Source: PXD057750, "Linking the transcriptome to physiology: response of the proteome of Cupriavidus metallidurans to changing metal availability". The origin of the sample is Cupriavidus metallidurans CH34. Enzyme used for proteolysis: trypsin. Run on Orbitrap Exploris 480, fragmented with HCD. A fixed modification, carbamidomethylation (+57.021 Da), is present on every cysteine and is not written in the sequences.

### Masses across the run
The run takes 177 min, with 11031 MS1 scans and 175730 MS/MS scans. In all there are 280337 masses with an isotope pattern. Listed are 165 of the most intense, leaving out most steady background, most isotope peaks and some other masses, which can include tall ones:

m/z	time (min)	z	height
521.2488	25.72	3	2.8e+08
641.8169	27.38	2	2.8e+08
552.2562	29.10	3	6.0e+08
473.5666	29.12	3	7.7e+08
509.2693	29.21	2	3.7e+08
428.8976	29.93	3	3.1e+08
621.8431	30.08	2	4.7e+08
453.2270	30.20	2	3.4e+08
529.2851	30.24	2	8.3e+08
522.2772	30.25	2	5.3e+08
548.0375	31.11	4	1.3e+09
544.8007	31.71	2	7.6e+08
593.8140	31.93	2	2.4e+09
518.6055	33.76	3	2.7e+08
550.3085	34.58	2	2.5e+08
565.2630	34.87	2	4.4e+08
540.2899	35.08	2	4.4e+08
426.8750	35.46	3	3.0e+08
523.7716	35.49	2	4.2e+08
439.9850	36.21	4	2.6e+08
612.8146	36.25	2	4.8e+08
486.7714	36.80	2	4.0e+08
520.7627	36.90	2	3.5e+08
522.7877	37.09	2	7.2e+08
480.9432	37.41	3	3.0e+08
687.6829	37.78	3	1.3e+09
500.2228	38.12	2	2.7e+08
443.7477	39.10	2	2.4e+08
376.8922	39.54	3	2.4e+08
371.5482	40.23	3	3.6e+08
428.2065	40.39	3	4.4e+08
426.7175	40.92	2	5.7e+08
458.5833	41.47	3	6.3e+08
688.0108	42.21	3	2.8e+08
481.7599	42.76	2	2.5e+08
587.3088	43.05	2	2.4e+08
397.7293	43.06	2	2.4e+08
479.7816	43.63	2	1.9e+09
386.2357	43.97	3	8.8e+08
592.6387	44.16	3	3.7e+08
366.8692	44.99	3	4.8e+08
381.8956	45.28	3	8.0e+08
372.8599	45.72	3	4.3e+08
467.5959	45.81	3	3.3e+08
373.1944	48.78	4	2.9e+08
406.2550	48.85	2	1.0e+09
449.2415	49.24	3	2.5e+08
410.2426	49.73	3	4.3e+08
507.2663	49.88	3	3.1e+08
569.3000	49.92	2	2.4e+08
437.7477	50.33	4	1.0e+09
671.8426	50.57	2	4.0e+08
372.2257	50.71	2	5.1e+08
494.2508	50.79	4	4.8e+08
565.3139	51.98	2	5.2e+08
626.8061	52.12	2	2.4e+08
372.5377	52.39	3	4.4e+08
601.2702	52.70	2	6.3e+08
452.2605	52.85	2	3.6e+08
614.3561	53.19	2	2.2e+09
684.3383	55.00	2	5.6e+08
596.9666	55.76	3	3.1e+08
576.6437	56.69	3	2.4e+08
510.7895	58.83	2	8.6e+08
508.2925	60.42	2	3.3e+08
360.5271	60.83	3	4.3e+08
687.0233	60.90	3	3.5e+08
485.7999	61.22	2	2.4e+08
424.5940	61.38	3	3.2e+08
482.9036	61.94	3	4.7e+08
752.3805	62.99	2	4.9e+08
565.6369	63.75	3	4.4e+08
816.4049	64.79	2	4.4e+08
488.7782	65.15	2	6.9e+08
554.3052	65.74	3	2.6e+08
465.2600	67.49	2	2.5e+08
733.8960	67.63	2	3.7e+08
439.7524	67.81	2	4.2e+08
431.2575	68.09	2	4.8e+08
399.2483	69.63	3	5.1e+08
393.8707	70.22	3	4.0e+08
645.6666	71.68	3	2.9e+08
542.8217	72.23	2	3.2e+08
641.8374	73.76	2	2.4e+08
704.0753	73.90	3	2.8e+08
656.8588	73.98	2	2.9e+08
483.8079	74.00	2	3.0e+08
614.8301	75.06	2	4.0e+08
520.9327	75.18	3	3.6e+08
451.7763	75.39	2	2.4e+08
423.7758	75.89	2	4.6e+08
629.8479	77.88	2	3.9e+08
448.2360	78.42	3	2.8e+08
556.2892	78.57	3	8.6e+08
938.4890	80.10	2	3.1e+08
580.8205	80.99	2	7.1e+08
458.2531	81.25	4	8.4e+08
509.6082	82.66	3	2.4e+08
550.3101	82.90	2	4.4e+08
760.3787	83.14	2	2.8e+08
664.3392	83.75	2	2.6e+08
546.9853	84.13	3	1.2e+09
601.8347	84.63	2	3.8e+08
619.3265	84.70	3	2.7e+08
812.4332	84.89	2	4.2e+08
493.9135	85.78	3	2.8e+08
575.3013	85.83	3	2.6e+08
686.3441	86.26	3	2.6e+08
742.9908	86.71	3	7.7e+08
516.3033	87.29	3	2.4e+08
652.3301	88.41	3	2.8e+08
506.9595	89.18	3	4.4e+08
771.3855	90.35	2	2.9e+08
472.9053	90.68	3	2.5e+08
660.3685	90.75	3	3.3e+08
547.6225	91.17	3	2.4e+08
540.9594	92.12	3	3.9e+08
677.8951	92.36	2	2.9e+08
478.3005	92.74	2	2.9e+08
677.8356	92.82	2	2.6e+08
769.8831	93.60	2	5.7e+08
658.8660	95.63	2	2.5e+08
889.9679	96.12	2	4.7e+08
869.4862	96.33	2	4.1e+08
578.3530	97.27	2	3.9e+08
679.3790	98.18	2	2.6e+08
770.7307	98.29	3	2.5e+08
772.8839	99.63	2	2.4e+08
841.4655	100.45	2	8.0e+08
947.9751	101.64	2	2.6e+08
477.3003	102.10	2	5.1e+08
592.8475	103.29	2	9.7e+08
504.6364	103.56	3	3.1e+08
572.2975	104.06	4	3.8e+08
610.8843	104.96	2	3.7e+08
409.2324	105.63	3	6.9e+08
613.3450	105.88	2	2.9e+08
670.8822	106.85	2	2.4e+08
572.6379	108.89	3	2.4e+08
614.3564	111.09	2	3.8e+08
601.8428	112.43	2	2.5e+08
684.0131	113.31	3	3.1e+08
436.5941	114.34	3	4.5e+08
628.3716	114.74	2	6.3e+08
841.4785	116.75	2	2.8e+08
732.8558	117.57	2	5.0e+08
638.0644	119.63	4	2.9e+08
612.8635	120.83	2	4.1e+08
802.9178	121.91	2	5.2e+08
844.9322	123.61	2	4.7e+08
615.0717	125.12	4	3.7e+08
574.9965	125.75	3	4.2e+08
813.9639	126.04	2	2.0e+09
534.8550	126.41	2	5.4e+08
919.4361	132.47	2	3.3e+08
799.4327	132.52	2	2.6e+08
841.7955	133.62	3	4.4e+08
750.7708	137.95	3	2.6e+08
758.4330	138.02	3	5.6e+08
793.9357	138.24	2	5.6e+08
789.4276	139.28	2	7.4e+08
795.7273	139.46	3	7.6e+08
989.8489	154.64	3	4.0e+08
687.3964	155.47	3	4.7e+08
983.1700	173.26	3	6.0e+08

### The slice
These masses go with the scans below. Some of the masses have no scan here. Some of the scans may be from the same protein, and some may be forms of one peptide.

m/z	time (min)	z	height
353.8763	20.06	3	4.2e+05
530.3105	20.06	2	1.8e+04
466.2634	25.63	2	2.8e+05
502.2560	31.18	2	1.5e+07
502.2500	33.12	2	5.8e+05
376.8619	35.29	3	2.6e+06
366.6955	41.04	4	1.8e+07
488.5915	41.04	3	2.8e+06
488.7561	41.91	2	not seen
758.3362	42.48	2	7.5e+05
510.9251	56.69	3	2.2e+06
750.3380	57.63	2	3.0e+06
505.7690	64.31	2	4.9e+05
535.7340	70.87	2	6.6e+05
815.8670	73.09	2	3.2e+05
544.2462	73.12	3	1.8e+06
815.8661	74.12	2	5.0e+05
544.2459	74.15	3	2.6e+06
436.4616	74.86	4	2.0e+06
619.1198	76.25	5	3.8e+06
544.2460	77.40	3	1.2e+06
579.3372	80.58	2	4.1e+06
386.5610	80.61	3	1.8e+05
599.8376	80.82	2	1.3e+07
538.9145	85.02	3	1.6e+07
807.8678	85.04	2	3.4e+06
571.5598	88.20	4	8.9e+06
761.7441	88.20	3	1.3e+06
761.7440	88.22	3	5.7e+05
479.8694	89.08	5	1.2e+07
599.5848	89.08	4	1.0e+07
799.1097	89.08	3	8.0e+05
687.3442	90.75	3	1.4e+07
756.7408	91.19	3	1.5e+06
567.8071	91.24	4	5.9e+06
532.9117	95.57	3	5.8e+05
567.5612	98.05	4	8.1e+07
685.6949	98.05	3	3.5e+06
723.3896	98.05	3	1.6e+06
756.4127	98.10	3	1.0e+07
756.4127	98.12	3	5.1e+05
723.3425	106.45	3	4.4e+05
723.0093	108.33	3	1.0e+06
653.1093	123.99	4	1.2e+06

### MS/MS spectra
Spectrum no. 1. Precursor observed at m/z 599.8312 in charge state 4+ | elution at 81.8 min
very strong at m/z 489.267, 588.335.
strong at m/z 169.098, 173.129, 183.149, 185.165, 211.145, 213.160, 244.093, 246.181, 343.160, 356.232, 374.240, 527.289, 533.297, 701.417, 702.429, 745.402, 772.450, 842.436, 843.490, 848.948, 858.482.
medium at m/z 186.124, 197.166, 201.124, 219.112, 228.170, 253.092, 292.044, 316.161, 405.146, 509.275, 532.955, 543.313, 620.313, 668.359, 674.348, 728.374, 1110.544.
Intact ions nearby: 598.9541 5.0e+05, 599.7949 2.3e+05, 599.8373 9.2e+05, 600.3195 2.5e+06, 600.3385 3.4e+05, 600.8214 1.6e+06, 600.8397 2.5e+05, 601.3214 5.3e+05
Hits:
1. KVLSDMAIHDKPAFAAIVN(+0.98)QVK (confidence 98%)
From: Large ribosomal subunit protein bL20 (rplT, Q1LP77)
Fragment assignments: 169.098 -> int(PA), 173.129 -> int(LS-28), 185.165 -> int(VL-28), 201.124 -> int(LS), 211.145 -> b2-17, 213.160 -> int(VL), 219.112 -> int(AF), 228.170 -> b2, 244.093 -> int(N(+0.98)Q), 246.181 -> y2, 253.092 -> int(HD), 343.160 -> int(VN(+0.98)Q), 374.240 -> y3, 405.146 -> int(SDMA), 489.267 -> y4, 543.313 -> b5, 588.335 -> y5, 668.359 -> b12(2+), 674.348 -> b6, 701.417 -> y6, 728.374 -> b7-17, 745.402 -> b7, 772.450 -> y7, 843.490 -> y8, 858.482 -> b8, 1110.544 -> b10

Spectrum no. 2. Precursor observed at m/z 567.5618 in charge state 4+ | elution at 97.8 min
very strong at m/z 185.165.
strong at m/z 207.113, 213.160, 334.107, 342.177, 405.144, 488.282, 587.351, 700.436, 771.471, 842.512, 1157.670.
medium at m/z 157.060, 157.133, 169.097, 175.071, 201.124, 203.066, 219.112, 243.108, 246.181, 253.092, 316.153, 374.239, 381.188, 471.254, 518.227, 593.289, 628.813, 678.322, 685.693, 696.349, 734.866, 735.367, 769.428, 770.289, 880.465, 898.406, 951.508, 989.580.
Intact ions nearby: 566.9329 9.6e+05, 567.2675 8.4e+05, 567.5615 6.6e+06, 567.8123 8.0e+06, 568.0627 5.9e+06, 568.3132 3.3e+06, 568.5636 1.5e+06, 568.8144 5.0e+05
Hits:
1. VLSDMAIHDKPAFAAIVNQVK (confidence 99%)
From: Large ribosomal subunit protein bL20 (rplT, Q1LP77)
Fragment assignments: 169.097 -> int(PA), 175.071 -> int(SD-28), 185.165 -> a2, 201.124 -> int(LS), 203.066 -> int(SD), 213.160 -> b2, 219.112 -> int(AF), 243.108 -> int(NQ), 246.181 -> y2, 253.092 -> int(HD), 316.153 -> int(LSD), 334.107 -> int(SDM), 342.177 -> int(VNQ), 374.239 -> y3, 381.188 -> int(HDK), 405.144 -> int(SDMA), 471.254 -> y4-17, 488.282 -> y4, 587.351 -> y5, 685.693 -> y19(3+), 700.436 -> y6, 769.428 -> y14(2+), 771.471 -> y7, 842.512 -> y8, 989.580 -> y9, 1157.670 -> y11

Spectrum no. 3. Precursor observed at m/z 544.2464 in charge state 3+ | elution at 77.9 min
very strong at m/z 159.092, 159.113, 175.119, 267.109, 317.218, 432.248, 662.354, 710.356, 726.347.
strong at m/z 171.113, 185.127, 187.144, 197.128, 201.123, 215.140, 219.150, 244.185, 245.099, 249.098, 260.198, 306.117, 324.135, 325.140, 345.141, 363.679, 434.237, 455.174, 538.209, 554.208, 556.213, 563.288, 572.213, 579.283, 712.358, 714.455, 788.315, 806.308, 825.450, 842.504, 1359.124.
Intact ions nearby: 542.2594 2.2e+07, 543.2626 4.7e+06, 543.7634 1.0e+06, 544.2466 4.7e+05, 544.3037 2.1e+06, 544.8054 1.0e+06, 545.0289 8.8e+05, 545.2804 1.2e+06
Hits:
1. EHGMTYSVFM(+15.99)N(+0.98)GLK (confidence 99%)
From: Large ribosomal subunit protein bL20 (rplT, Q1LP77)
Fragment assignments: 159.113 -> y3(2+), 171.113 -> int(GL), 249.098 -> b2-18, 260.198 -> y2, 267.109 -> b2, 306.117 -> b3-18, 317.218 -> y3, 324.135 -> b3, 363.679 -> y6(2+), 432.248 -> y4, 455.174 -> b4, 538.209 -> b5-18, 556.213 -> b5, 579.283 -> y5, 662.354 -> y6-64, 726.347 -> y6, 788.315 -> b7-18, 806.308 -> b7

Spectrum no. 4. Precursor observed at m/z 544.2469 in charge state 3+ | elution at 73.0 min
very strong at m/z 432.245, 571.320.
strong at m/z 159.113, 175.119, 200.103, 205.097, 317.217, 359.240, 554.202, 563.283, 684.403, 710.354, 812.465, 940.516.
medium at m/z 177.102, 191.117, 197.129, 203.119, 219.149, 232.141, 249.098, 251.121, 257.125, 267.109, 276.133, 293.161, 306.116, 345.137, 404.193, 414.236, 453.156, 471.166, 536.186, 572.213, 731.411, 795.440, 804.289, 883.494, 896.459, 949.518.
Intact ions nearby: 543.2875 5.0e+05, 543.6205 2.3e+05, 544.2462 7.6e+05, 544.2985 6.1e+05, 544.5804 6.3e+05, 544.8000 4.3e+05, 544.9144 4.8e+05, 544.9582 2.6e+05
The same precursor as scan 3, but 5 min earlier. A modification may sit on another residue here, which would move the fragments between the two sites. Shared peaks include scan 3's b2, y3, y3(2+) and y4.
Hits:
1. EHGM(+15.99)TYSVFMN(+0.98)GLK (confidence 99%)
From: Large ribosomal subunit protein bL20 (rplT, Q1LP77)
Fragment assignments: 159.113 -> y3(2+), 249.098 -> b2-18, 267.109 -> b2, 306.116 -> b3-18, 317.217 -> y3, 414.236 -> y4-18, 432.245 -> y4, 453.156 -> b4-18, 471.166 -> b4, 554.202 -> b5-18, 563.283 -> y5, 572.213 -> b5, 710.354 -> y6, 804.289 -> b7-18, 896.459 -> y8

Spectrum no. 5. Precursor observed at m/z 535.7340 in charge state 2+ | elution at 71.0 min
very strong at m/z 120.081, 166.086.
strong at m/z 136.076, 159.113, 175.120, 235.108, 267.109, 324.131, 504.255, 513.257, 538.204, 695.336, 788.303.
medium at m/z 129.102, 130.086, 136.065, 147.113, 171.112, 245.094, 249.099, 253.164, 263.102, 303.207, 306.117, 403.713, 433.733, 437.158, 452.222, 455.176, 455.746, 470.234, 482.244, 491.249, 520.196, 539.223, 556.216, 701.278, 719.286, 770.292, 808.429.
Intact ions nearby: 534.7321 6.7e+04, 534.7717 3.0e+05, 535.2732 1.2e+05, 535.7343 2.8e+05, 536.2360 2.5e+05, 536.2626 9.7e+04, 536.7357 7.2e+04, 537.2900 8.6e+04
Relative to scan 3, the neutral mass is about 560.26 Da lighter. The peaks in common include that scan's b2, b3, b4 and b5. Moved by the same mass: that scan's y6 to 166.086 (y1 here).
Hits:
1. EHGMTYSVF (confidence 99%)
From: Large ribosomal subunit protein bL20 (rplT, Q1LP77)
Fragment assignments: 120.081 -> immonium F, 136.076 -> immonium Y, 166.086 -> y1, 249.099 -> b2-18, 267.109 -> b2, 306.117 -> b3-18, 324.131 -> b3, 437.158 -> b4-18, 455.176 -> b4, 538.204 -> b5-18, 556.216 -> b5, 701.278 -> b6-18, 719.286 -> b6, 788.303 -> b7-18

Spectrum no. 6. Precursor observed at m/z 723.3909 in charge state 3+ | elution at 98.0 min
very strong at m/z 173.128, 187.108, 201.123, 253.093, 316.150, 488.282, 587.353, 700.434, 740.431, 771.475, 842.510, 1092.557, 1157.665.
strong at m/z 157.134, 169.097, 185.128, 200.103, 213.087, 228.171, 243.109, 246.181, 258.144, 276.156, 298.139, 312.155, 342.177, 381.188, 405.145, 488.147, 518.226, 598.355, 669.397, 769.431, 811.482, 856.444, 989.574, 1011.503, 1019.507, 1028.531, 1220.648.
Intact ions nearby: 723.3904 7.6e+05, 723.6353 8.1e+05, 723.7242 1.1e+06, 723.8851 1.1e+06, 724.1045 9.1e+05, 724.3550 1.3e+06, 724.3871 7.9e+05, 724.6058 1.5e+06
Relative to scan 2, this peptide measures about 99.07 Da lighter. The two peak together, so the shorter may have broken off the longer in the ion source. The peaks in common include that scan's y4, y5, y6, y7, y8, y9, y11 and y14(2+).
Hits:
1. LSDMAIHDKPAFAAIVNQVK (confidence 99%)
From: Large ribosomal subunit protein bL20 (rplT, Q1LP77)
Fragment assignments: 157.134 -> int(AI-28), 169.097 -> int(PA), 173.128 -> a2, 185.128 -> int(AI), 201.123 -> b2, 228.171 -> y2-18, 243.109 -> int(NQ), 246.181 -> y2, 253.093 -> int(HD), 298.139 -> b3-18, 316.150 -> b3, 342.177 -> int(VNQ), 381.188 -> int(HDK), 405.145 -> int(SDMA), 488.282 -> y4, 518.226 -> b5, 587.353 -> y5, 700.434 -> y6, 769.431 -> y14(2+), 771.475 -> y7, 842.510 -> y8, 989.574 -> y9, 1011.503 -> b9, 1157.665 -> y11

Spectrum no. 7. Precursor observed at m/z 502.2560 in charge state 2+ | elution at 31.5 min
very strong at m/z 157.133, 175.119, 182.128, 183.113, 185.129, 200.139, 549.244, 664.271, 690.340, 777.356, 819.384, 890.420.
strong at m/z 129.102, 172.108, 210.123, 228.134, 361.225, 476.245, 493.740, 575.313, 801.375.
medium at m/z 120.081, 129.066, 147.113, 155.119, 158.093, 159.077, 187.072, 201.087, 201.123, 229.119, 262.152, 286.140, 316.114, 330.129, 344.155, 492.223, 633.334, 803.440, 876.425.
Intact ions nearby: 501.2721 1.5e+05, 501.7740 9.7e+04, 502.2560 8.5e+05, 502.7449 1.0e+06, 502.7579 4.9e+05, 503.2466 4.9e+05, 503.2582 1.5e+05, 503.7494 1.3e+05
Hits:
1. LAEDVDVSR (confidence 99%)
From: sulfate adenylyltransferase (cysN, Q1LJJ1)
Fragment assignments: 157.133 -> a2, 158.093 -> y1-17, 175.119 -> y1, 185.129 -> b2, 201.087 -> int(AE), 262.152 -> y2, 316.114 -> int(AED), 330.129 -> int(DVD), 476.245 -> y4, 493.740 -> precursor-17(2+), 575.313 -> y5, 690.340 -> y6, 801.375 -> y7-18, 819.384 -> y7, 890.420 -> y8

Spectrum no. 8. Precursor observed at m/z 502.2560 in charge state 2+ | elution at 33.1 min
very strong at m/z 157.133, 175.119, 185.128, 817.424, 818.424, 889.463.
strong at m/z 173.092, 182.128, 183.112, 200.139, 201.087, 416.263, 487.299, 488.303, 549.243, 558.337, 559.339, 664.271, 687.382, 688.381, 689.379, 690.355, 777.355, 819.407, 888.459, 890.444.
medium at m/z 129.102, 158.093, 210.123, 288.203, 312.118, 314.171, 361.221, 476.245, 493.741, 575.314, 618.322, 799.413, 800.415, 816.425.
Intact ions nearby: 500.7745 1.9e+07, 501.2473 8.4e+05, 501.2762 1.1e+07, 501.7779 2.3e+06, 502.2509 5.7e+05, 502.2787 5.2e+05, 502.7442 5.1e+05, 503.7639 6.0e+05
Same precursor as scan 7, but 2 min later. Shared peaks include that scan's b2, y1, y4 and y5.
Hits:
1. LAEDVDVSR (confidence 99%)
From: sulfate adenylyltransferase (cysN, Q1LJJ1)
Fragment assignments: 157.133 -> a2, 158.093 -> y1-17, 175.119 -> y1, 185.128 -> b2, 314.171 -> b3, 361.221 -> y3, 476.245 -> y4, 493.741 -> precursor-17(2+), 575.314 -> y5
Likely also present: LAEEAAQLR, 2+, precursor 500.77. Ions: 288.203 -> y2, 416.263 -> y3, 487.299 -> y4, 558.337 -> y5, 687.382 -> y6, 816.425 -> y7

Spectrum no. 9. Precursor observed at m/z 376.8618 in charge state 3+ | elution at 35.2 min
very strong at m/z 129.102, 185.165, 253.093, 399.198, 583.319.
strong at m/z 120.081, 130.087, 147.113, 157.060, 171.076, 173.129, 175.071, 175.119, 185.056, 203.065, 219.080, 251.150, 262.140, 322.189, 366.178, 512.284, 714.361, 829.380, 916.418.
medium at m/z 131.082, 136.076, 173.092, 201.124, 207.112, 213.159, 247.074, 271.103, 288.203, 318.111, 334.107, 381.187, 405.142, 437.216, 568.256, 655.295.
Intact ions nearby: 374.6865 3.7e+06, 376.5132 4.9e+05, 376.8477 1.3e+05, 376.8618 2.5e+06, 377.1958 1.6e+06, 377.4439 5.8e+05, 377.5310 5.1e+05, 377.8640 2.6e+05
Hits:
1. VLSDMAIHDK (confidence 99%)
From: Large ribosomal subunit protein bL20 (rplT, Q1LP77)
Fragment assignments: 129.102 -> y1-18, 130.087 -> y1-17, 147.113 -> y1, 173.129 -> int(LS-28), 175.071 -> int(SD-28), 185.056 -> int(SD-18), 185.165 -> a2, 201.124 -> int(LS), 203.065 -> int(SD), 213.159 -> b2, 219.080 -> int(DM-28), 247.074 -> int(DM), 251.150 -> int(IH), 253.093 -> int(HD), 262.140 -> y2, 318.111 -> int(DMA), 322.189 -> int(AIH), 334.107 -> int(SDM), 366.178 -> int(IHD), 381.187 -> y3-18, 399.198 -> y3, 405.142 -> int(SDMA), 437.216 -> int(AIHD), 512.284 -> y4, 583.319 -> y5, 714.361 -> y6, 829.380 -> y7, 916.418 -> y8

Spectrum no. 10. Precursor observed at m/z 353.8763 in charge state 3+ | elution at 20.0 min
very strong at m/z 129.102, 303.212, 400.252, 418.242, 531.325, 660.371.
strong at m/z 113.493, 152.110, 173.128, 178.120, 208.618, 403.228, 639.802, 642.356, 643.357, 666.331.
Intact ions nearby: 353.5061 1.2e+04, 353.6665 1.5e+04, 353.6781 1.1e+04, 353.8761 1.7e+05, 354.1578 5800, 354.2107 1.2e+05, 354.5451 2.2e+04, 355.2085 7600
Hits:
1. KASIELDRK (confidence 99%)
From: Large ribosomal subunit protein bL20 (rplT, Q1LP77)
Fragment assignments: 129.102 -> y1-18, 152.110 -> y2(2+), 303.212 -> y2, 400.252 -> b4, 418.242 -> y3, 531.325 -> y4, 642.356 -> y5-18, 660.371 -> y5

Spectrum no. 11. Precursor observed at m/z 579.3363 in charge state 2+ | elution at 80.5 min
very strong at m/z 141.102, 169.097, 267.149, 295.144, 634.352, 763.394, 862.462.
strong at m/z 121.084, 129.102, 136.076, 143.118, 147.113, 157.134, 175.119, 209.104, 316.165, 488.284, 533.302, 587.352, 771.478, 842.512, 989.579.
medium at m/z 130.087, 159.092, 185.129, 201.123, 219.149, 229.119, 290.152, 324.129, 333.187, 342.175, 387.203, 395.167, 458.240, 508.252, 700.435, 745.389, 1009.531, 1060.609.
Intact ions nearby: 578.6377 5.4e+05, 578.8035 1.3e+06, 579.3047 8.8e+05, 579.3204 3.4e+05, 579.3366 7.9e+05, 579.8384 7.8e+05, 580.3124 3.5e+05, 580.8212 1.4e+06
Compared with scan 6, the neutral mass is about 1010.49 Da lighter. Shared peaks include scan 6's y4, y5, y6, y7, y8 and y9.
Hits:
1. PAFAAIVNQVK (confidence 99%)
From: Large ribosomal subunit protein bL20 (rplT, Q1LP77)
Fragment assignments: 129.102 -> y1-18, 130.087 -> y1-17, 141.102 -> a2, 147.113 -> y1, 169.097 -> b2, 290.152 -> int(AFA), 316.165 -> b3, 342.175 -> int(VNQ), 387.203 -> b4, 458.240 -> b5, 488.284 -> y4, 587.352 -> y5, 700.435 -> y6, 771.478 -> y7, 842.512 -> y8, 989.579 -> y9, 1060.609 -> y10

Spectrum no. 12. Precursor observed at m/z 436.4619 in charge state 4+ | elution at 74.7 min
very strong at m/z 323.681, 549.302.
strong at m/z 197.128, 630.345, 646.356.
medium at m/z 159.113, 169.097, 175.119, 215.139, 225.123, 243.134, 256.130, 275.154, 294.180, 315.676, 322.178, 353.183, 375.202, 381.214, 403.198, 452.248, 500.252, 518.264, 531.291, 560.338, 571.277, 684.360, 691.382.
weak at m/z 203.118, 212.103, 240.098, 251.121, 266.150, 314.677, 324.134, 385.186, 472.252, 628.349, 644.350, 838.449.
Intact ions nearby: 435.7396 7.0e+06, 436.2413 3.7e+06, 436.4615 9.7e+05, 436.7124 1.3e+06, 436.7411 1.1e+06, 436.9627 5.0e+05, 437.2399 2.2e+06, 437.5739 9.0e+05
Hits:
1. EHGMTYSVFMN(+0.98)GLKK (confidence 35%)
From: Large ribosomal subunit protein bL20 (rplT, Q1LP77), if the peptide is right
Fragment assignments: 324.134 -> b3, 560.338 -> y5, 691.382 -> y6, 838.449 -> y7

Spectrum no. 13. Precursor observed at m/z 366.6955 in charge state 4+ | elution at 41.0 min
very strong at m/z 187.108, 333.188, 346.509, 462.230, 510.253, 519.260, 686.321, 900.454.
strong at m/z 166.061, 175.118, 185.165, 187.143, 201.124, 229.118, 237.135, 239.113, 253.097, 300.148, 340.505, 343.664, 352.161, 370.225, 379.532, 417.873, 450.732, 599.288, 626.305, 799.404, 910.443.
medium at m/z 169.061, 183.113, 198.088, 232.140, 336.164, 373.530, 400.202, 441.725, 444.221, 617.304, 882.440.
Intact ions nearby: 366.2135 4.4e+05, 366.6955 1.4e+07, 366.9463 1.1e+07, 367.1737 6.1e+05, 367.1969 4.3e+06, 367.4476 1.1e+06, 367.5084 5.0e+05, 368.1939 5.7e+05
Hits:
1. VLDVHTLSHETGR (confidence 99%)
From: sulfate adenylyltransferase (cysN, Q1LJJ1)
Fragment assignments: 175.118 -> y1, 183.113 -> int(LS-18), 185.165 -> a2, 201.124 -> int(LS), 229.118 -> int(LD), 232.140 -> y2, 237.135 -> int(VH), 239.113 -> int(HT), 300.148 -> y5(2+), 333.188 -> y3, 343.664 -> y6(2+), 346.509 -> y9(3+), 352.161 -> int(DVH), 379.532 -> y10(3+), 400.202 -> y7(2+), 417.873 -> y11(3+), 441.725 -> y8-18(2+), 444.221 -> y4-18, 450.732 -> y8(2+), 462.230 -> y4, 510.253 -> y9-18(2+), 519.260 -> y9(2+), 599.288 -> y5, 617.304 -> y11-18(2+), 626.305 -> y11(2+), 686.321 -> y6, 799.404 -> y7, 882.440 -> y8-18, 900.454 -> y8

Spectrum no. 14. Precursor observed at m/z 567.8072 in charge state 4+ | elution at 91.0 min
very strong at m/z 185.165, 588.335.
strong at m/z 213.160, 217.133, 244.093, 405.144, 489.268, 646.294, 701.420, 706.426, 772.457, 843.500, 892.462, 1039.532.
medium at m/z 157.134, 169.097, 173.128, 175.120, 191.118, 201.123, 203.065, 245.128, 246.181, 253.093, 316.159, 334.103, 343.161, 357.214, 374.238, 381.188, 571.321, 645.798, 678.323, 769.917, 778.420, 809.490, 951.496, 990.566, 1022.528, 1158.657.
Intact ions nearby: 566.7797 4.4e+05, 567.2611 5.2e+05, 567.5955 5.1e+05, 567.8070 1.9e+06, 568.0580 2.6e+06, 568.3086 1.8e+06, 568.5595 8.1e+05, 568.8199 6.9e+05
Against scan 2, the neutral mass is about 0.98 Da heavier. Shared peaks include that scan's b2, y2 and y3. Moved by the same mass: scan 2's y4 to 489.268, y5 to 588.335, y6 to 701.420, y7 to 772.457, y8 to 843.500.
Hits:
1. VLSDMAIHDKPAFAAIVN(+0.98)QVK (confidence 95%)
From: Large ribosomal subunit protein bL20 (rplT, Q1LP77)
Fragment assignments: 169.097 -> int(PA), 173.128 -> int(LS-28), 185.165 -> a2, 201.123 -> int(LS), 203.065 -> int(SD), 213.160 -> b2, 244.093 -> int(N(+0.98)Q), 246.181 -> y2, 253.093 -> int(HD), 343.161 -> int(VN(+0.98)Q), 357.214 -> y3-17, 374.238 -> y3, 381.188 -> int(HDK), 405.144 -> int(SDMA), 489.268 -> y4, 571.321 -> y11-17(2+), 588.335 -> y5, 701.420 -> y6, 769.917 -> y14(2+), 772.457 -> y7, 843.500 -> y8, 990.566 -> y9, 1158.657 -> y11

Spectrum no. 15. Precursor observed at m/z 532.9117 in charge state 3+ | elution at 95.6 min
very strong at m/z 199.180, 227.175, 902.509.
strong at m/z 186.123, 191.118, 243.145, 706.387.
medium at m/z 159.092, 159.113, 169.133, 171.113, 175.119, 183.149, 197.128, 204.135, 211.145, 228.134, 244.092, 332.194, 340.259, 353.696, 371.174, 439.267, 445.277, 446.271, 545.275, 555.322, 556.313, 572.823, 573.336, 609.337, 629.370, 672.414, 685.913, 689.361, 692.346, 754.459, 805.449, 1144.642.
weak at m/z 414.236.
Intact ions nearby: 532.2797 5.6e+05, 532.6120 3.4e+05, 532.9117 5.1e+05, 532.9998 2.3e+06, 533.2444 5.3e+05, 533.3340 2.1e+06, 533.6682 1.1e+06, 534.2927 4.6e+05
Hits:
1. EHGMTYSVFMN(-17.03)GLK (confidence 35%)
From: Large ribosomal subunit protein bL20 (rplT, Q1LP77), if the peptide is right
Fragment assignments: 159.113 -> y3(2+), 414.236 -> y4, 545.275 -> y5, 692.346 -> y6

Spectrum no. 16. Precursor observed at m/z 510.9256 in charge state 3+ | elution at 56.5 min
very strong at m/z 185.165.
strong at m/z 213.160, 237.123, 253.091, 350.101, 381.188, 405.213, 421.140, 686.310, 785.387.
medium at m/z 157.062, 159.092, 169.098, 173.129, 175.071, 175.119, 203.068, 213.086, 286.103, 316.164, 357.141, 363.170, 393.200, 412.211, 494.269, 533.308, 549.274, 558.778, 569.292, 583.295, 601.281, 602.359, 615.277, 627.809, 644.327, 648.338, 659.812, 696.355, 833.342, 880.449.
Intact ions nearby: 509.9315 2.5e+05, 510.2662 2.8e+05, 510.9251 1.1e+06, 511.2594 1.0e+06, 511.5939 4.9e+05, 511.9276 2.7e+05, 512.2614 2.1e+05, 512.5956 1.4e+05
Hits:
1. VLSDM(+15.99)AIHDKPAFA (confidence 99%)
From: Large ribosomal subunit protein bL20 (rplT, Q1LP77)
Fragment assignments: 169.098 -> int(PA), 175.071 -> int(SD-28), 185.165 -> a2, 203.068 -> int(SD), 213.160 -> b2, 237.123 -> y2, 253.091 -> int(HD), 316.164 -> int(PAF), 350.101 -> int(SDM(+15.99)), 381.188 -> int(HDK), 393.200 -> y7(2+), 405.213 -> y4, 421.140 -> int(SDM(+15.99)A), 494.269 -> int(IHDK), 533.308 -> y5, 558.778 -> y10(2+), 569.292 -> b6-64, 615.277 -> b6-18, 627.809 -> y12-64(2+), 648.338 -> y6, 659.812 -> y12(2+), 785.387 -> y7

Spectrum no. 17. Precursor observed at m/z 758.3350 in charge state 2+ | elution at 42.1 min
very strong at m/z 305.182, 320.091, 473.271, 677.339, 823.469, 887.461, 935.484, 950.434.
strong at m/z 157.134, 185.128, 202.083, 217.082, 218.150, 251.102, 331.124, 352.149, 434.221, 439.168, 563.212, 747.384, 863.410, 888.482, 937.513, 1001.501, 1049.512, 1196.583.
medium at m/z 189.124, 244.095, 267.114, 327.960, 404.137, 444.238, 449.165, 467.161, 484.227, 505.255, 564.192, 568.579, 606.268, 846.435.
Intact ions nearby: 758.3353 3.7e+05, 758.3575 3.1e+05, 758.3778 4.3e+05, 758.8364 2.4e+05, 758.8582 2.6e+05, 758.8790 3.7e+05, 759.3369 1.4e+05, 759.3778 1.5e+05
Hits:
1. GDM(+15.99)FVSADTAAESAK (confidence 99%)
From: sulfate adenylyltransferase (cysN, Q1LJJ1)
Fragment assignments: 218.150 -> y2, 305.182 -> y3, 320.091 -> b3, 434.221 -> y4, 467.161 -> b4, 505.255 -> y5, 677.339 -> y7, 863.410 -> y9, 950.434 -> y10, 1049.512 -> y11, 1196.583 -> y12

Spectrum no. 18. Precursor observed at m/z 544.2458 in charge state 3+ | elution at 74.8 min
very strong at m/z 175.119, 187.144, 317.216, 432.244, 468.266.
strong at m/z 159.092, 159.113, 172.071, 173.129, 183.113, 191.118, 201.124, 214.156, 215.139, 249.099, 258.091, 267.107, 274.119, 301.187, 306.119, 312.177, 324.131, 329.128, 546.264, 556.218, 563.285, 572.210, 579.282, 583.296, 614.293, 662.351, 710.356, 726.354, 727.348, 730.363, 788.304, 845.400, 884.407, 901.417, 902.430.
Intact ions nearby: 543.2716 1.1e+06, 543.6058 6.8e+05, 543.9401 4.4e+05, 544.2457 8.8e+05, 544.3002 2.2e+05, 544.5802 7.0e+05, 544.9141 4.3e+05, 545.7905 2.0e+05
The same precursor as scan 3, but 3 min earlier. The peaks in common include scan 3's b2, b3, b5, y3, y3(2+), y4, y5 and y6.
Hits:
1. EHGMTYSVFM(+15.99)N(+0.98)GLK (confidence 95%)
2. EHGM(+15.99)TYSVFMN(+0.98)GLK (confidence 5%)
From: Large ribosomal subunit protein bL20 (rplT, Q1LP77)
Fragment assignments (top candidate): 159.113 -> y3(2+), 249.099 -> b2-18, 267.107 -> b2, 306.119 -> b3-18, 317.216 -> y3, 324.131 -> b3, 432.244 -> y4, 556.218 -> b5, 579.282 -> y5, 662.351 -> y6-64, 726.354 -> y6, 788.304 -> b7-18

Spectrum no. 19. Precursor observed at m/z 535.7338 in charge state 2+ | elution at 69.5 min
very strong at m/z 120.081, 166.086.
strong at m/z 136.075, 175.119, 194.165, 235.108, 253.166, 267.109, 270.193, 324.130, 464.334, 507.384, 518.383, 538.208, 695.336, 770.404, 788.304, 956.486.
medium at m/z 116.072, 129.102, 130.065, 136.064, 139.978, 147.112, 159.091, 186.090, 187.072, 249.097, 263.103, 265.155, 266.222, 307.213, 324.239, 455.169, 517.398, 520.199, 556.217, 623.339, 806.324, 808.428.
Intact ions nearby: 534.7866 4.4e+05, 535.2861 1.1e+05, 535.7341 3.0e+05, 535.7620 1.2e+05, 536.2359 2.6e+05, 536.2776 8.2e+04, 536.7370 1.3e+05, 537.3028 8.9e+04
Same precursor as scan 5, but 2 min earlier. Shared peaks include that scan's b2, b3, b4, b5 and y1.
Hits:
1. EHGMTYSVF (confidence 99%)
From: Large ribosomal subunit protein bL20 (rplT, Q1LP77)
Fragment assignments: 120.081 -> immonium F, 136.075 -> immonium Y, 166.086 -> y1, 249.097 -> b2-18, 265.155 -> y2, 267.109 -> b2, 324.130 -> b3, 455.169 -> b4, 538.208 -> b5-18, 556.217 -> b5, 788.304 -> b7-18, 806.324 -> b7

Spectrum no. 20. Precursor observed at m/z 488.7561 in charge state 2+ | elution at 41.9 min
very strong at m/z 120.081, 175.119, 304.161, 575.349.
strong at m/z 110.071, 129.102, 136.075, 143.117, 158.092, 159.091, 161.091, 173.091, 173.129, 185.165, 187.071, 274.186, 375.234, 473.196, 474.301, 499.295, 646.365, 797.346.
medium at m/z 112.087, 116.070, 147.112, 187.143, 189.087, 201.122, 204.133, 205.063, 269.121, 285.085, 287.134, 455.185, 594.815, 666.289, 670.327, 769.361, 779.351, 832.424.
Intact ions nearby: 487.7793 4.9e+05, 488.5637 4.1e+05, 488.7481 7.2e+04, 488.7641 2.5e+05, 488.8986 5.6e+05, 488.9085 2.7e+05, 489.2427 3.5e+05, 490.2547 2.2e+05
Hits:
1. ASAGDTVTVR (confidence 99%)
From: sulfate adenylyltransferase (cysN, Q1LJJ1)
Fragment assignments: 112.087 -> immonium R-17, 158.092 -> y1-17, 175.119 -> y1, 269.121 -> b4-18, 274.186 -> y2, 287.134 -> b4, 375.234 -> y3, 474.301 -> y4, 575.349 -> y5

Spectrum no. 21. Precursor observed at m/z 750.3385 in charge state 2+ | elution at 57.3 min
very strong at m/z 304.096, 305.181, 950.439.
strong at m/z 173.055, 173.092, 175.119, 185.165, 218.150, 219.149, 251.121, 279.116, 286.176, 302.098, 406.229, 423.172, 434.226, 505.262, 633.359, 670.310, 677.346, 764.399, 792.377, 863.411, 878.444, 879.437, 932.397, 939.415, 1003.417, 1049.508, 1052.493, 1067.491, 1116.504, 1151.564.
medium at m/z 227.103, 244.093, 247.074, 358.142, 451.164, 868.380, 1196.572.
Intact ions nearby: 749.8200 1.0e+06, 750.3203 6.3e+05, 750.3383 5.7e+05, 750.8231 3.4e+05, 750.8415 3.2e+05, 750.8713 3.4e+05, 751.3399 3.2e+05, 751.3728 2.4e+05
Relative to scan 17, this peptide measures about 15.99 Da lighter. Shared peaks include scan 17's y3, y4, y5, y7, y9, y10, y11 and y12. Shifted by that mass: scan 17's b3 to 304.096, b4 to 451.164.
Hits:
1. GDMFVSADTAAESAK (confidence 99%)
From: sulfate adenylyltransferase (cysN, Q1LJJ1)
Fragment assignments: 173.055 -> b2, 173.092 -> int(TA), 218.150 -> y2, 247.074 -> int(DM), 251.121 -> int(MF-28), 279.116 -> int(MF), 304.096 -> b3, 305.181 -> y3, 423.172 -> a4, 434.226 -> y4, 451.164 -> b4, 505.262 -> y5, 677.346 -> y7, 792.377 -> y8, 863.411 -> y9, 950.439 -> y10, 1049.508 -> y11, 1196.572 -> y12

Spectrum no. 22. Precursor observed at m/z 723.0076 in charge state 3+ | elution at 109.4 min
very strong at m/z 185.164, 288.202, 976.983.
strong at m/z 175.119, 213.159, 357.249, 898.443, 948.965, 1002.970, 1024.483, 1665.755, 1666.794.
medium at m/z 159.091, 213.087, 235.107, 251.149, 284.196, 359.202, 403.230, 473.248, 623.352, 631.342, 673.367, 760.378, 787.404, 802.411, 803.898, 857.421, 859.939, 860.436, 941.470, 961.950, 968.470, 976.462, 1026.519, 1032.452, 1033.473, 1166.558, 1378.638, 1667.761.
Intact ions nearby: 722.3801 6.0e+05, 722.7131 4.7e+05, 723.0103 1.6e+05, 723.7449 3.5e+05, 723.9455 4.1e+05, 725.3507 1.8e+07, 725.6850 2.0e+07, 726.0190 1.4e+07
Hits:
1. KLTADLCWFDDESLNPSR (confidence 90%)
From: sulfate adenylyltransferase (cysN, Q1LJJ1)
Fragment assignments: 159.091 -> immonium W, 175.119 -> y1, 359.202 -> y3, 473.248 -> y4, 673.367 -> y6, 802.411 -> b7, 1032.452 -> y9
Likely also present: IVAYLARPDFGTTELDDIR, 3+, precursor 722.38. Ions: 213.159 -> b2, 284.196 -> b3, 288.202 -> y2, 403.230 -> y3, 631.342 -> y5, 760.378 -> y6, 1378.638 -> y12

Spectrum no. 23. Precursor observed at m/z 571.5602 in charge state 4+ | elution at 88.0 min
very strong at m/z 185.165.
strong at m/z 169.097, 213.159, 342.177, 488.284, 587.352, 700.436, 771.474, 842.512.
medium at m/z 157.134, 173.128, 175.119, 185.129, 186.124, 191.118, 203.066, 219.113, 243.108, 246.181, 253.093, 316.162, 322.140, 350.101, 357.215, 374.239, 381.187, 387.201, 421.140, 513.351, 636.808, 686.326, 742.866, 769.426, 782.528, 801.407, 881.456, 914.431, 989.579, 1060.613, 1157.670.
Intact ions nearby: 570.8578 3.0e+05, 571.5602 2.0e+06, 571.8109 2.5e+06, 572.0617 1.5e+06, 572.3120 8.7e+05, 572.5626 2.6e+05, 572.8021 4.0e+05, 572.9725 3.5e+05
Compared with scan 2, this peptide measures about 15.99 Da heavier. Recurring here: that scan's y4, y5, y6, y7, y8, y9, y11 and y14(2+).
Hits:
1. VLSDM(+15.99)AIHDKPAFAAIVNQVK (confidence 99%)
From: Large ribosomal subunit protein bL20 (rplT, Q1LP77)
Fragment assignments: 157.134 -> int(AI-28), 169.097 -> int(PA), 185.129 -> int(AI), 185.165 -> a2, 191.118 -> int(AF-28), 203.066 -> int(SD), 213.159 -> b2, 219.113 -> int(AF), 243.108 -> int(NQ), 246.181 -> y2, 253.093 -> int(HD), 342.177 -> int(VNQ), 350.101 -> int(SDM(+15.99)), 357.215 -> y3-17, 374.239 -> y3, 381.187 -> int(HDK), 387.201 -> int(PAFA), 421.140 -> int(SDM(+15.99)A), 488.284 -> y4, 587.352 -> y5, 700.436 -> y6, 769.426 -> y14(2+), 771.474 -> y7, 842.512 -> y8, 989.579 -> y9, 1060.613 -> y10, 1157.670 -> y11

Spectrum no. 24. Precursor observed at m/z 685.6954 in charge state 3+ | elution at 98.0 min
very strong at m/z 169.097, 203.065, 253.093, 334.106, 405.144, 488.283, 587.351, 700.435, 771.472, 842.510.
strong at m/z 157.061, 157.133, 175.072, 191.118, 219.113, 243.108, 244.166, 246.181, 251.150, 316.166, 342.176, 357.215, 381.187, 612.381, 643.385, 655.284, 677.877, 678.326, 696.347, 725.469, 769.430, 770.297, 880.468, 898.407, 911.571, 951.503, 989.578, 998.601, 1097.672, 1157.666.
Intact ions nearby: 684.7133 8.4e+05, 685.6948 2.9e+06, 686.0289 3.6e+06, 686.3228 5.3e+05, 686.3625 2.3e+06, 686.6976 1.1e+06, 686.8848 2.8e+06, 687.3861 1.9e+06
Against scan 6, the neutral mass is about 113.09 Da lighter. The two peak together, so the shorter may have broken off the longer in the ion source. The peaks in common include that scan's y4, y5, y6, y7, y8, y9, y11 and y14(2+). Shifted by that mass: that scan's b3 to 203.065 (b2 here), b5 to 405.144 (b4 here), b9 to 898.407 (b8 here).
Hits:
1. SDMAIHDKPAFAAIVNQVK (confidence 99%)
From: Large ribosomal subunit protein bL20 (rplT, Q1LP77)
Fragment assignments: 169.097 -> int(PA), 175.072 -> a2, 191.118 -> int(AF-28), 203.065 -> b2, 219.113 -> int(AF), 243.108 -> int(NQ), 246.181 -> y2, 251.150 -> int(IH), 253.093 -> int(HD), 316.166 -> int(PAF), 334.106 -> b3, 342.176 -> int(VNQ), 357.215 -> y3-17, 381.187 -> int(HDK), 405.144 -> b4, 488.283 -> y4, 587.351 -> y5, 643.385 -> y12(2+), 655.284 -> b6, 678.326 -> b13(2+), 700.435 -> y6, 769.430 -> y14(2+), 771.472 -> y7, 842.510 -> y8, 898.407 -> b8, 989.578 -> y9, 1157.666 -> y11

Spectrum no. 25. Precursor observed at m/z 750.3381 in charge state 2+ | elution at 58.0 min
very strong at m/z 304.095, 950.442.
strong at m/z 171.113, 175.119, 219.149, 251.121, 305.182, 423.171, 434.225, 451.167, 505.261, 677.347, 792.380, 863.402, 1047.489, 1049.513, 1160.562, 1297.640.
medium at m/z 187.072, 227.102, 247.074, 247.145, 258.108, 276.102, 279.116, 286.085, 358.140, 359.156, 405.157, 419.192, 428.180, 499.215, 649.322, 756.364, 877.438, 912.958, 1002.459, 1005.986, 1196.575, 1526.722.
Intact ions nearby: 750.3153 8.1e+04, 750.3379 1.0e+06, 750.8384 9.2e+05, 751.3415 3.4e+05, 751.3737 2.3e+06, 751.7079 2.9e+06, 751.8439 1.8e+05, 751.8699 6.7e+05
Same precursor as scan 21. The peaks in common include scan 21's y4, y5, y7, y8, y9, y10, y11 and y12.
Hits:
1. GDMFVSADTAAESAK (confidence 99%)
From: sulfate adenylyltransferase (cysN, Q1LJJ1)
Fragment assignments: 187.072 -> int(AD), 219.149 -> int(FV-28), 247.074 -> int(DM), 247.145 -> int(FV), 251.121 -> int(MF-28), 276.102 -> a3, 279.116 -> int(MF), 286.085 -> b3-18, 304.095 -> b3, 305.182 -> y3, 359.156 -> int(ADTA), 423.171 -> a4, 434.225 -> y4, 451.167 -> b4, 505.261 -> y5, 677.347 -> y7, 792.380 -> y8, 863.402 -> y9, 950.442 -> y10, 1049.513 -> y11, 1196.575 -> y12

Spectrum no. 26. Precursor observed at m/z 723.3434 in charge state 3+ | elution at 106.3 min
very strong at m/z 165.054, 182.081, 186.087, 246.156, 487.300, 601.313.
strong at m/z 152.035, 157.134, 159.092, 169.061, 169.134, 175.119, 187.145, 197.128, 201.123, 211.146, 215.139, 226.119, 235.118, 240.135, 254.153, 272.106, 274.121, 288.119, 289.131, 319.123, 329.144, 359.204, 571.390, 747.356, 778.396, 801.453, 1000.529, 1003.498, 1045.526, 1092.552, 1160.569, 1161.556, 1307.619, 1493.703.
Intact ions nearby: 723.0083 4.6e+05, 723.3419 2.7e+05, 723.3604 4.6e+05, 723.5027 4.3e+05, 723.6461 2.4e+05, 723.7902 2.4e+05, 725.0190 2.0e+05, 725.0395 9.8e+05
Hits:
1. LTADLCWFDDESLNPSRK with an M+1 precursor (confidence 90%)
From: sulfate adenylyltransferase (cysN, Q1LJJ1)
Fragment assignments: 159.092 -> immonium W, 187.145 -> a2, 197.128 -> b2-18, 215.139 -> b2, 288.119 -> int(TAD), 487.300 -> y4, 747.356 -> y12(2+), 801.453 -> y7, 1045.526 -> y9, 1160.569 -> y10, 1307.619 -> y11, 1493.703 -> y12

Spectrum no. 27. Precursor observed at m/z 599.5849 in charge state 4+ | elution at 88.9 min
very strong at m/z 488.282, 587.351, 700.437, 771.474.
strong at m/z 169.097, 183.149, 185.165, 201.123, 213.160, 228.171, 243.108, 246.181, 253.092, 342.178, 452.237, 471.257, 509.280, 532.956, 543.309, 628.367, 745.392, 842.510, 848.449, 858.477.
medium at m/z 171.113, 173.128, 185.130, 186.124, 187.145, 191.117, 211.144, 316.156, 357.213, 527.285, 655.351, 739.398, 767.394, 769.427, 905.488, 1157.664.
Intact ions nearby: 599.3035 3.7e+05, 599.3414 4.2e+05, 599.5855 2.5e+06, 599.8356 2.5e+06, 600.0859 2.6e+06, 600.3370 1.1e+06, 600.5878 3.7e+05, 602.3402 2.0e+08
Compared with scan 1, the neutral mass is about 0.99 Da lighter. Shared peaks include that scan's b2, b5, b7, b8 and y2. Moved by the same mass: scan 1's y4 to 488.282, y5 to 587.351, y6 to 700.437, y7 to 771.474, y8 to 842.510.
Hits:
1. KVLSDMAIHDKPAFAAIVNQVK (confidence 99%)
From: Large ribosomal subunit protein bL20 (rplT, Q1LP77)
Fragment assignments: 169.097 -> int(PA), 173.128 -> int(LS-28), 185.130 -> int(AI), 185.165 -> int(VL-28), 201.123 -> int(LS), 211.144 -> b2-17, 213.160 -> int(VL), 228.171 -> b2, 243.108 -> int(NQ), 246.181 -> y2, 253.092 -> int(HD), 342.178 -> int(VNQ), 357.213 -> y3-17, 471.257 -> y4-17, 488.282 -> y4, 543.309 -> b5, 587.351 -> y5, 700.437 -> y6, 745.392 -> b7, 769.427 -> y14(2+), 771.474 -> y7, 842.510 -> y8, 848.449 -> b16(2+), 858.477 -> b8, 1157.664 -> y11

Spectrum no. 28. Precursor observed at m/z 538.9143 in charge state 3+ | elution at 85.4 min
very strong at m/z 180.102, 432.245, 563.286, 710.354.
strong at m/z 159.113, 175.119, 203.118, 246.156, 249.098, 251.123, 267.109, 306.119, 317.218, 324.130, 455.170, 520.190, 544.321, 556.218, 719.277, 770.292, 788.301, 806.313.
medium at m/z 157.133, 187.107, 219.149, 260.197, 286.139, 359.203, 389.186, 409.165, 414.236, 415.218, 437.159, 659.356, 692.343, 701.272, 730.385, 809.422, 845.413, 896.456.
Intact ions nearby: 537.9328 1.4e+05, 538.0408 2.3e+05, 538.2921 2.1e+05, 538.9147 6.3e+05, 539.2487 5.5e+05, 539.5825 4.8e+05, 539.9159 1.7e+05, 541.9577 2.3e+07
Against scan 18, this peptide measures about 15.99 Da lighter. Recurring here: that scan's b2, b3, b5, y3, y3(2+) and y4. Shifted by that mass: scan 18's y5 to 563.286, y6 to 710.354.
Hits:
1. EHGMTYSVFMN(+0.98)GLK (confidence 99%)
From: Large ribosomal subunit protein bL20 (rplT, Q1LP77)
Fragment assignments: 159.113 -> y3(2+), 187.107 -> int(SV), 249.098 -> b2-18, 260.197 -> y2, 267.109 -> b2, 286.139 -> int(N(+0.98)GL), 306.119 -> b3-18, 317.218 -> y3, 324.130 -> b3, 414.236 -> y4-18, 415.218 -> y4-17, 432.245 -> y4, 437.159 -> b4-18, 455.170 -> b4, 556.218 -> b5, 563.286 -> y5, 701.272 -> b6-18, 710.354 -> y6, 719.277 -> b6, 788.301 -> b7-18, 806.313 -> b7, 809.422 -> y7, 896.456 -> y8

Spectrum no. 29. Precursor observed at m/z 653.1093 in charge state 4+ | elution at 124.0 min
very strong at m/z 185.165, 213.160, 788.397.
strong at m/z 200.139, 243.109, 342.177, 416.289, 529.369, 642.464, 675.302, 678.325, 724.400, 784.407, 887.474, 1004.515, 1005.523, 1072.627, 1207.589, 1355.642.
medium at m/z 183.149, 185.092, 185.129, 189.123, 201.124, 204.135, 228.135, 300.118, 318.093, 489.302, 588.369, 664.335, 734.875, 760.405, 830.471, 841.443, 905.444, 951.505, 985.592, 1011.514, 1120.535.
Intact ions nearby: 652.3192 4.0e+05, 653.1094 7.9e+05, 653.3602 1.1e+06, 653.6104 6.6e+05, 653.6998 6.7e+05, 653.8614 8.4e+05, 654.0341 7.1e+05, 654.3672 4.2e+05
Compared with scan 2, this peptide measures about 342.19 Da heavier. The peaks in common include scan 2's b2. Shifted by that mass: that scan's y2 to 588.369 (y6 here), y4 to 830.471 (y8 here).
Hits:
1. VLSDMAIHDKPAFAAIVNQVKATVA (confidence 90%)
From: Large ribosomal subunit protein bL20 (rplT, Q1LP77)
Fragment assignments: 185.165 -> a2, 189.123 -> y2, 213.160 -> b2, 342.177 -> int(VNQ), 489.302 -> y5, 588.369 -> y6, 784.407 -> b15(2+), 830.471 -> y8, 1011.514 -> b19(2+)
Likely also present: KVM(+15.99)DAGGLVSDDIIIGLVK, 3+, precursor 653.70. Ions: 416.289 -> y4, 529.369 -> y5, 788.397 -> b8, 985.592 -> y9, 1072.627 -> y10

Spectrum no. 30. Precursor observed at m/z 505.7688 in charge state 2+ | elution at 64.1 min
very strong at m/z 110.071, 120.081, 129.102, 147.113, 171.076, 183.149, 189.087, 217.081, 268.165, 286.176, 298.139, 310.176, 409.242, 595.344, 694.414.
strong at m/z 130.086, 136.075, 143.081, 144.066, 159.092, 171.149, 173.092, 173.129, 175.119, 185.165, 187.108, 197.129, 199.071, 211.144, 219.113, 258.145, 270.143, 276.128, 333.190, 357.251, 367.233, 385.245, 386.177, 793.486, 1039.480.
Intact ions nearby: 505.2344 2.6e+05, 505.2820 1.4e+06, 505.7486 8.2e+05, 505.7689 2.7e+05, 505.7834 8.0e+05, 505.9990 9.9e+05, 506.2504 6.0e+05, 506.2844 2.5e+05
Hits:
1. EAFAAFVQK (confidence 60%)
From: Enoyl-CoA hydratase/isomerase (Rmet_5771, Q1LB46), if the peptide is right
Fragment assignments: 120.081 -> immonium F, 129.102 -> y1-18, 130.086 -> y1-17, 147.113 -> y1, 173.092 -> a2, 258.145 -> y2-17

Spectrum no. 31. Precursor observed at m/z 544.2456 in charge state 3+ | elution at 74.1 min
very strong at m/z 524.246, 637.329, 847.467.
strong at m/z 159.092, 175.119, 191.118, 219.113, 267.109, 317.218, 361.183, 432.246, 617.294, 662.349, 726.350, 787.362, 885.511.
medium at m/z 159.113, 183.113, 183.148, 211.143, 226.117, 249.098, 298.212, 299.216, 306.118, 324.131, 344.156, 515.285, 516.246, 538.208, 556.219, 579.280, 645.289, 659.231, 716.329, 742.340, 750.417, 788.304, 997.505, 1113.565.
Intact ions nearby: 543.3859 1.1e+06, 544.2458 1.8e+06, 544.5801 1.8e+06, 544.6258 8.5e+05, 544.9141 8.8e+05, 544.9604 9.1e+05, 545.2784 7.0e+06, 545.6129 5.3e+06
The same precursor as scan 18. The peaks in common include that scan's b2, b3, b5, y3, y3(2+), y4, y5 and y6.
Hits:
1. EHGMTYSVFM(+15.99)N(+0.98)GLK (confidence 99%)
From: Large ribosomal subunit protein bL20 (rplT, Q1LP77)
Fragment assignments: 159.113 -> y3(2+), 249.098 -> b2-18, 267.109 -> b2, 306.118 -> b3-18, 317.218 -> y3, 324.131 -> b3, 432.246 -> y4, 515.285 -> y5-64, 538.208 -> b5-18, 556.219 -> b5, 579.280 -> y5, 662.349 -> y6-64, 726.350 -> y6, 742.340 -> y13-18(2+), 788.304 -> b7-18

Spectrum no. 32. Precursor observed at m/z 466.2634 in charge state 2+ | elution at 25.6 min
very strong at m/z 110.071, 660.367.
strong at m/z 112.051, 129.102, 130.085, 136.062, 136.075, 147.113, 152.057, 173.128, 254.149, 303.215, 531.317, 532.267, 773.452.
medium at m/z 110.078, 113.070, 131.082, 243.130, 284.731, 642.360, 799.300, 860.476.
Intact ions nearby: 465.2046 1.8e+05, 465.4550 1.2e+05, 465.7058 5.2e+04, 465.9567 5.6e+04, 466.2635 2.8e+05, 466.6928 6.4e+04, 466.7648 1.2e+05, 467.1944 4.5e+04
Hits:
1. ASIELDRK (confidence 99%)
From: Large ribosomal subunit protein bL20 (rplT, Q1LP77)
Fragment assignments: 129.102 -> y1-18, 130.085 -> y1-17, 131.082 -> a2, 147.113 -> y1, 254.149 -> b3-18, 303.215 -> y2, 642.360 -> y5-18, 660.367 -> y5, 773.452 -> y6, 860.476 -> y7

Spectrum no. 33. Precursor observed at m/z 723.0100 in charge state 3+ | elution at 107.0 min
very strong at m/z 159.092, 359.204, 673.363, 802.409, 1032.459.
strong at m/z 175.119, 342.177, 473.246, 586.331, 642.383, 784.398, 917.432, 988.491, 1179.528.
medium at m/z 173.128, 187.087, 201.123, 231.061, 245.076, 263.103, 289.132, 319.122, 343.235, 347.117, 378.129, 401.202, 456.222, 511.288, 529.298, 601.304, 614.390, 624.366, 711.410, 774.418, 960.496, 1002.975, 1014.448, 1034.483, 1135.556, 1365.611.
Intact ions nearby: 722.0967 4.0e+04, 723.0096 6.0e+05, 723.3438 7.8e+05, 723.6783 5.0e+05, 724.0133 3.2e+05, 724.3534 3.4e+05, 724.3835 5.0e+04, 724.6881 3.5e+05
Same precursor as scan 22, but 2 min earlier. Shared peaks include that scan's b7, y1, y3, y4, y6 and y9.
Hits:
1. KLTADLCWFDDESLNPSR (confidence 99%)
From: sulfate adenylyltransferase (cysN, Q1LJJ1)
Fragment assignments: 159.092 -> immonium W, 173.128 -> int(SL-28), 175.119 -> y1, 201.123 -> int(SL), 231.061 -> int(DD), 245.076 -> int(DE), 263.103 -> int(FD), 319.122 -> int(CW-28), 342.177 -> y3-17, 343.235 -> b3, 347.117 -> int(CW), 359.204 -> y3, 378.129 -> int(FDD), 401.202 -> int(LTAD), 456.222 -> y4-17, 473.246 -> y4, 511.288 -> b5-18, 529.298 -> b5, 586.331 -> y5, 614.390 -> a6, 624.366 -> b6-18, 642.383 -> b6, 673.363 -> y6, 774.418 -> a7, 784.398 -> b7-18, 802.409 -> b7, 917.432 -> y8, 960.496 -> a8, 988.491 -> b8, 1014.448 -> y9-18, 1032.459 -> y9, 1135.556 -> b9, 1179.528 -> y10, 1365.611 -> b11

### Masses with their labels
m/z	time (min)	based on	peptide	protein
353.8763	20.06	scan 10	KASIELDRK	rplT
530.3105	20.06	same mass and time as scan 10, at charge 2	KASIELDRK	rplT
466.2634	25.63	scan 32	ASIELDRK	rplT
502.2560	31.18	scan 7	LAEDVDVSR	cysN
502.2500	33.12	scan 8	LAEDVDVSR	cysN
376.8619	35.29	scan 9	VLSDMAIHDK	rplT
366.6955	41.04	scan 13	VLDVHTLSHETGR	cysN
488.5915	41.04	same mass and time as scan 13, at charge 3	VLDVHTLSHETGR	cysN
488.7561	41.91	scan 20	ASAGDTVTVR	cysN
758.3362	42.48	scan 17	GDM(+15.99)FVSADTAAESAK	cysN
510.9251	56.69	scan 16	VLSDM(+15.99)AIHDKPAFA	rplT
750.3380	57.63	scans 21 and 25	GDMFVSADTAAESAK	cysN
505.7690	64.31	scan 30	EAFAAFVQK (uncertain)	Enoyl-CoA hydratase/isomerase (Q1LB46), if the peptide is right
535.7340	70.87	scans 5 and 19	EHGMTYSVF	rplT
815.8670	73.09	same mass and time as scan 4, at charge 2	EHGM(+15.99)TYSVFMN(+0.98)GLK	rplT
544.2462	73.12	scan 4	EHGM(+15.99)TYSVFMN(+0.98)GLK	rplT
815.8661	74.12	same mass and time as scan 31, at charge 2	EHGMTYSVFM(+15.99)N(+0.98)GLK	rplT
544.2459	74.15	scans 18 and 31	EHGMTYSVFM(+15.99)N(+0.98)GLK	rplT
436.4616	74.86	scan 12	EHGMTYSVFMN(+0.98)GLKK (only a guess)	rplT, if the peptide is right
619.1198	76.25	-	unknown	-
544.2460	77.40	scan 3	EHGMTYSVFM(+15.99)N(+0.98)GLK	rplT
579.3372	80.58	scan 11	PAFAAIVNQVK	rplT
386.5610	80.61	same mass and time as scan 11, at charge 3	PAFAAIVNQVK	rplT
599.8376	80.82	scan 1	KVLSDMAIHDKPAFAAIVN(+0.98)QVK	rplT
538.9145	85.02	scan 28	EHGMTYSVFMN(+0.98)GLK	rplT
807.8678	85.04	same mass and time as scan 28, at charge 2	EHGMTYSVFMN(+0.98)GLK	rplT
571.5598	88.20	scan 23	VLSDM(+15.99)AIHDKPAFAAIVNQVK	rplT
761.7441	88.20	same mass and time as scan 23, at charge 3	VLSDM(+15.99)AIHDKPAFAAIVNQVK	rplT
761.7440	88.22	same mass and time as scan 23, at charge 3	VLSDM(+15.99)AIHDKPAFAAIVNQVK	rplT
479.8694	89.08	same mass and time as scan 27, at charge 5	KVLSDMAIHDKPAFAAIVNQVK	rplT
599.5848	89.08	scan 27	KVLSDMAIHDKPAFAAIVNQVK	rplT
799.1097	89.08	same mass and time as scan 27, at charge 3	KVLSDMAIHDKPAFAAIVNQVK	rplT
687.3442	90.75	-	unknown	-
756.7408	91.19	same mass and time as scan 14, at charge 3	VLSDMAIHDKPAFAAIVN(+0.98)QVK	rplT
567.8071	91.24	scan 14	VLSDMAIHDKPAFAAIVN(+0.98)QVK	rplT
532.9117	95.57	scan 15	EHGMTYSVFMN(-17.03)GLK (only a guess)	rplT, if the peptide is right
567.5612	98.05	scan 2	VLSDMAIHDKPAFAAIVNQVK	rplT
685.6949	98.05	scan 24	SDMAIHDKPAFAAIVNQVK	rplT
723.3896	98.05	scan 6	LSDMAIHDKPAFAAIVNQVK	rplT
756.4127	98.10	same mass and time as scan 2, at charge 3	VLSDMAIHDKPAFAAIVNQVK	rplT
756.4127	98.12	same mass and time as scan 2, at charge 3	VLSDMAIHDKPAFAAIVNQVK	rplT
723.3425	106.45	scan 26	LTADLCWFDDESLNPSRK with an M+1 precursor	cysN
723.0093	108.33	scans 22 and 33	KLTADLCWFDDESLNPSR	cysN
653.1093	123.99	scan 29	VLSDMAIHDKPAFAAIVNQVKATVA	rplT

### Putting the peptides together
- Scans 1, 2, 3, 4, 5, 6, 9, 10, 11, 14, 16, 18, 19, 23, 24, 27, 28, 29, 31 and 32: 12 peptides of Large ribosomal subunit protein bL20 (rplT, Q1LP77). These scans cover residues 71-118 of its 118 residues. Scans 12 and 15 may belong here too.
- Scans 7, 8, 13, 17, 20, 21, 22, 25, 26 and 33: 6 peptides of sulfate adenylyltransferase (cysN, Q1LJJ1). These scans cover residues 297-349 and 369-381 of its 434 residues.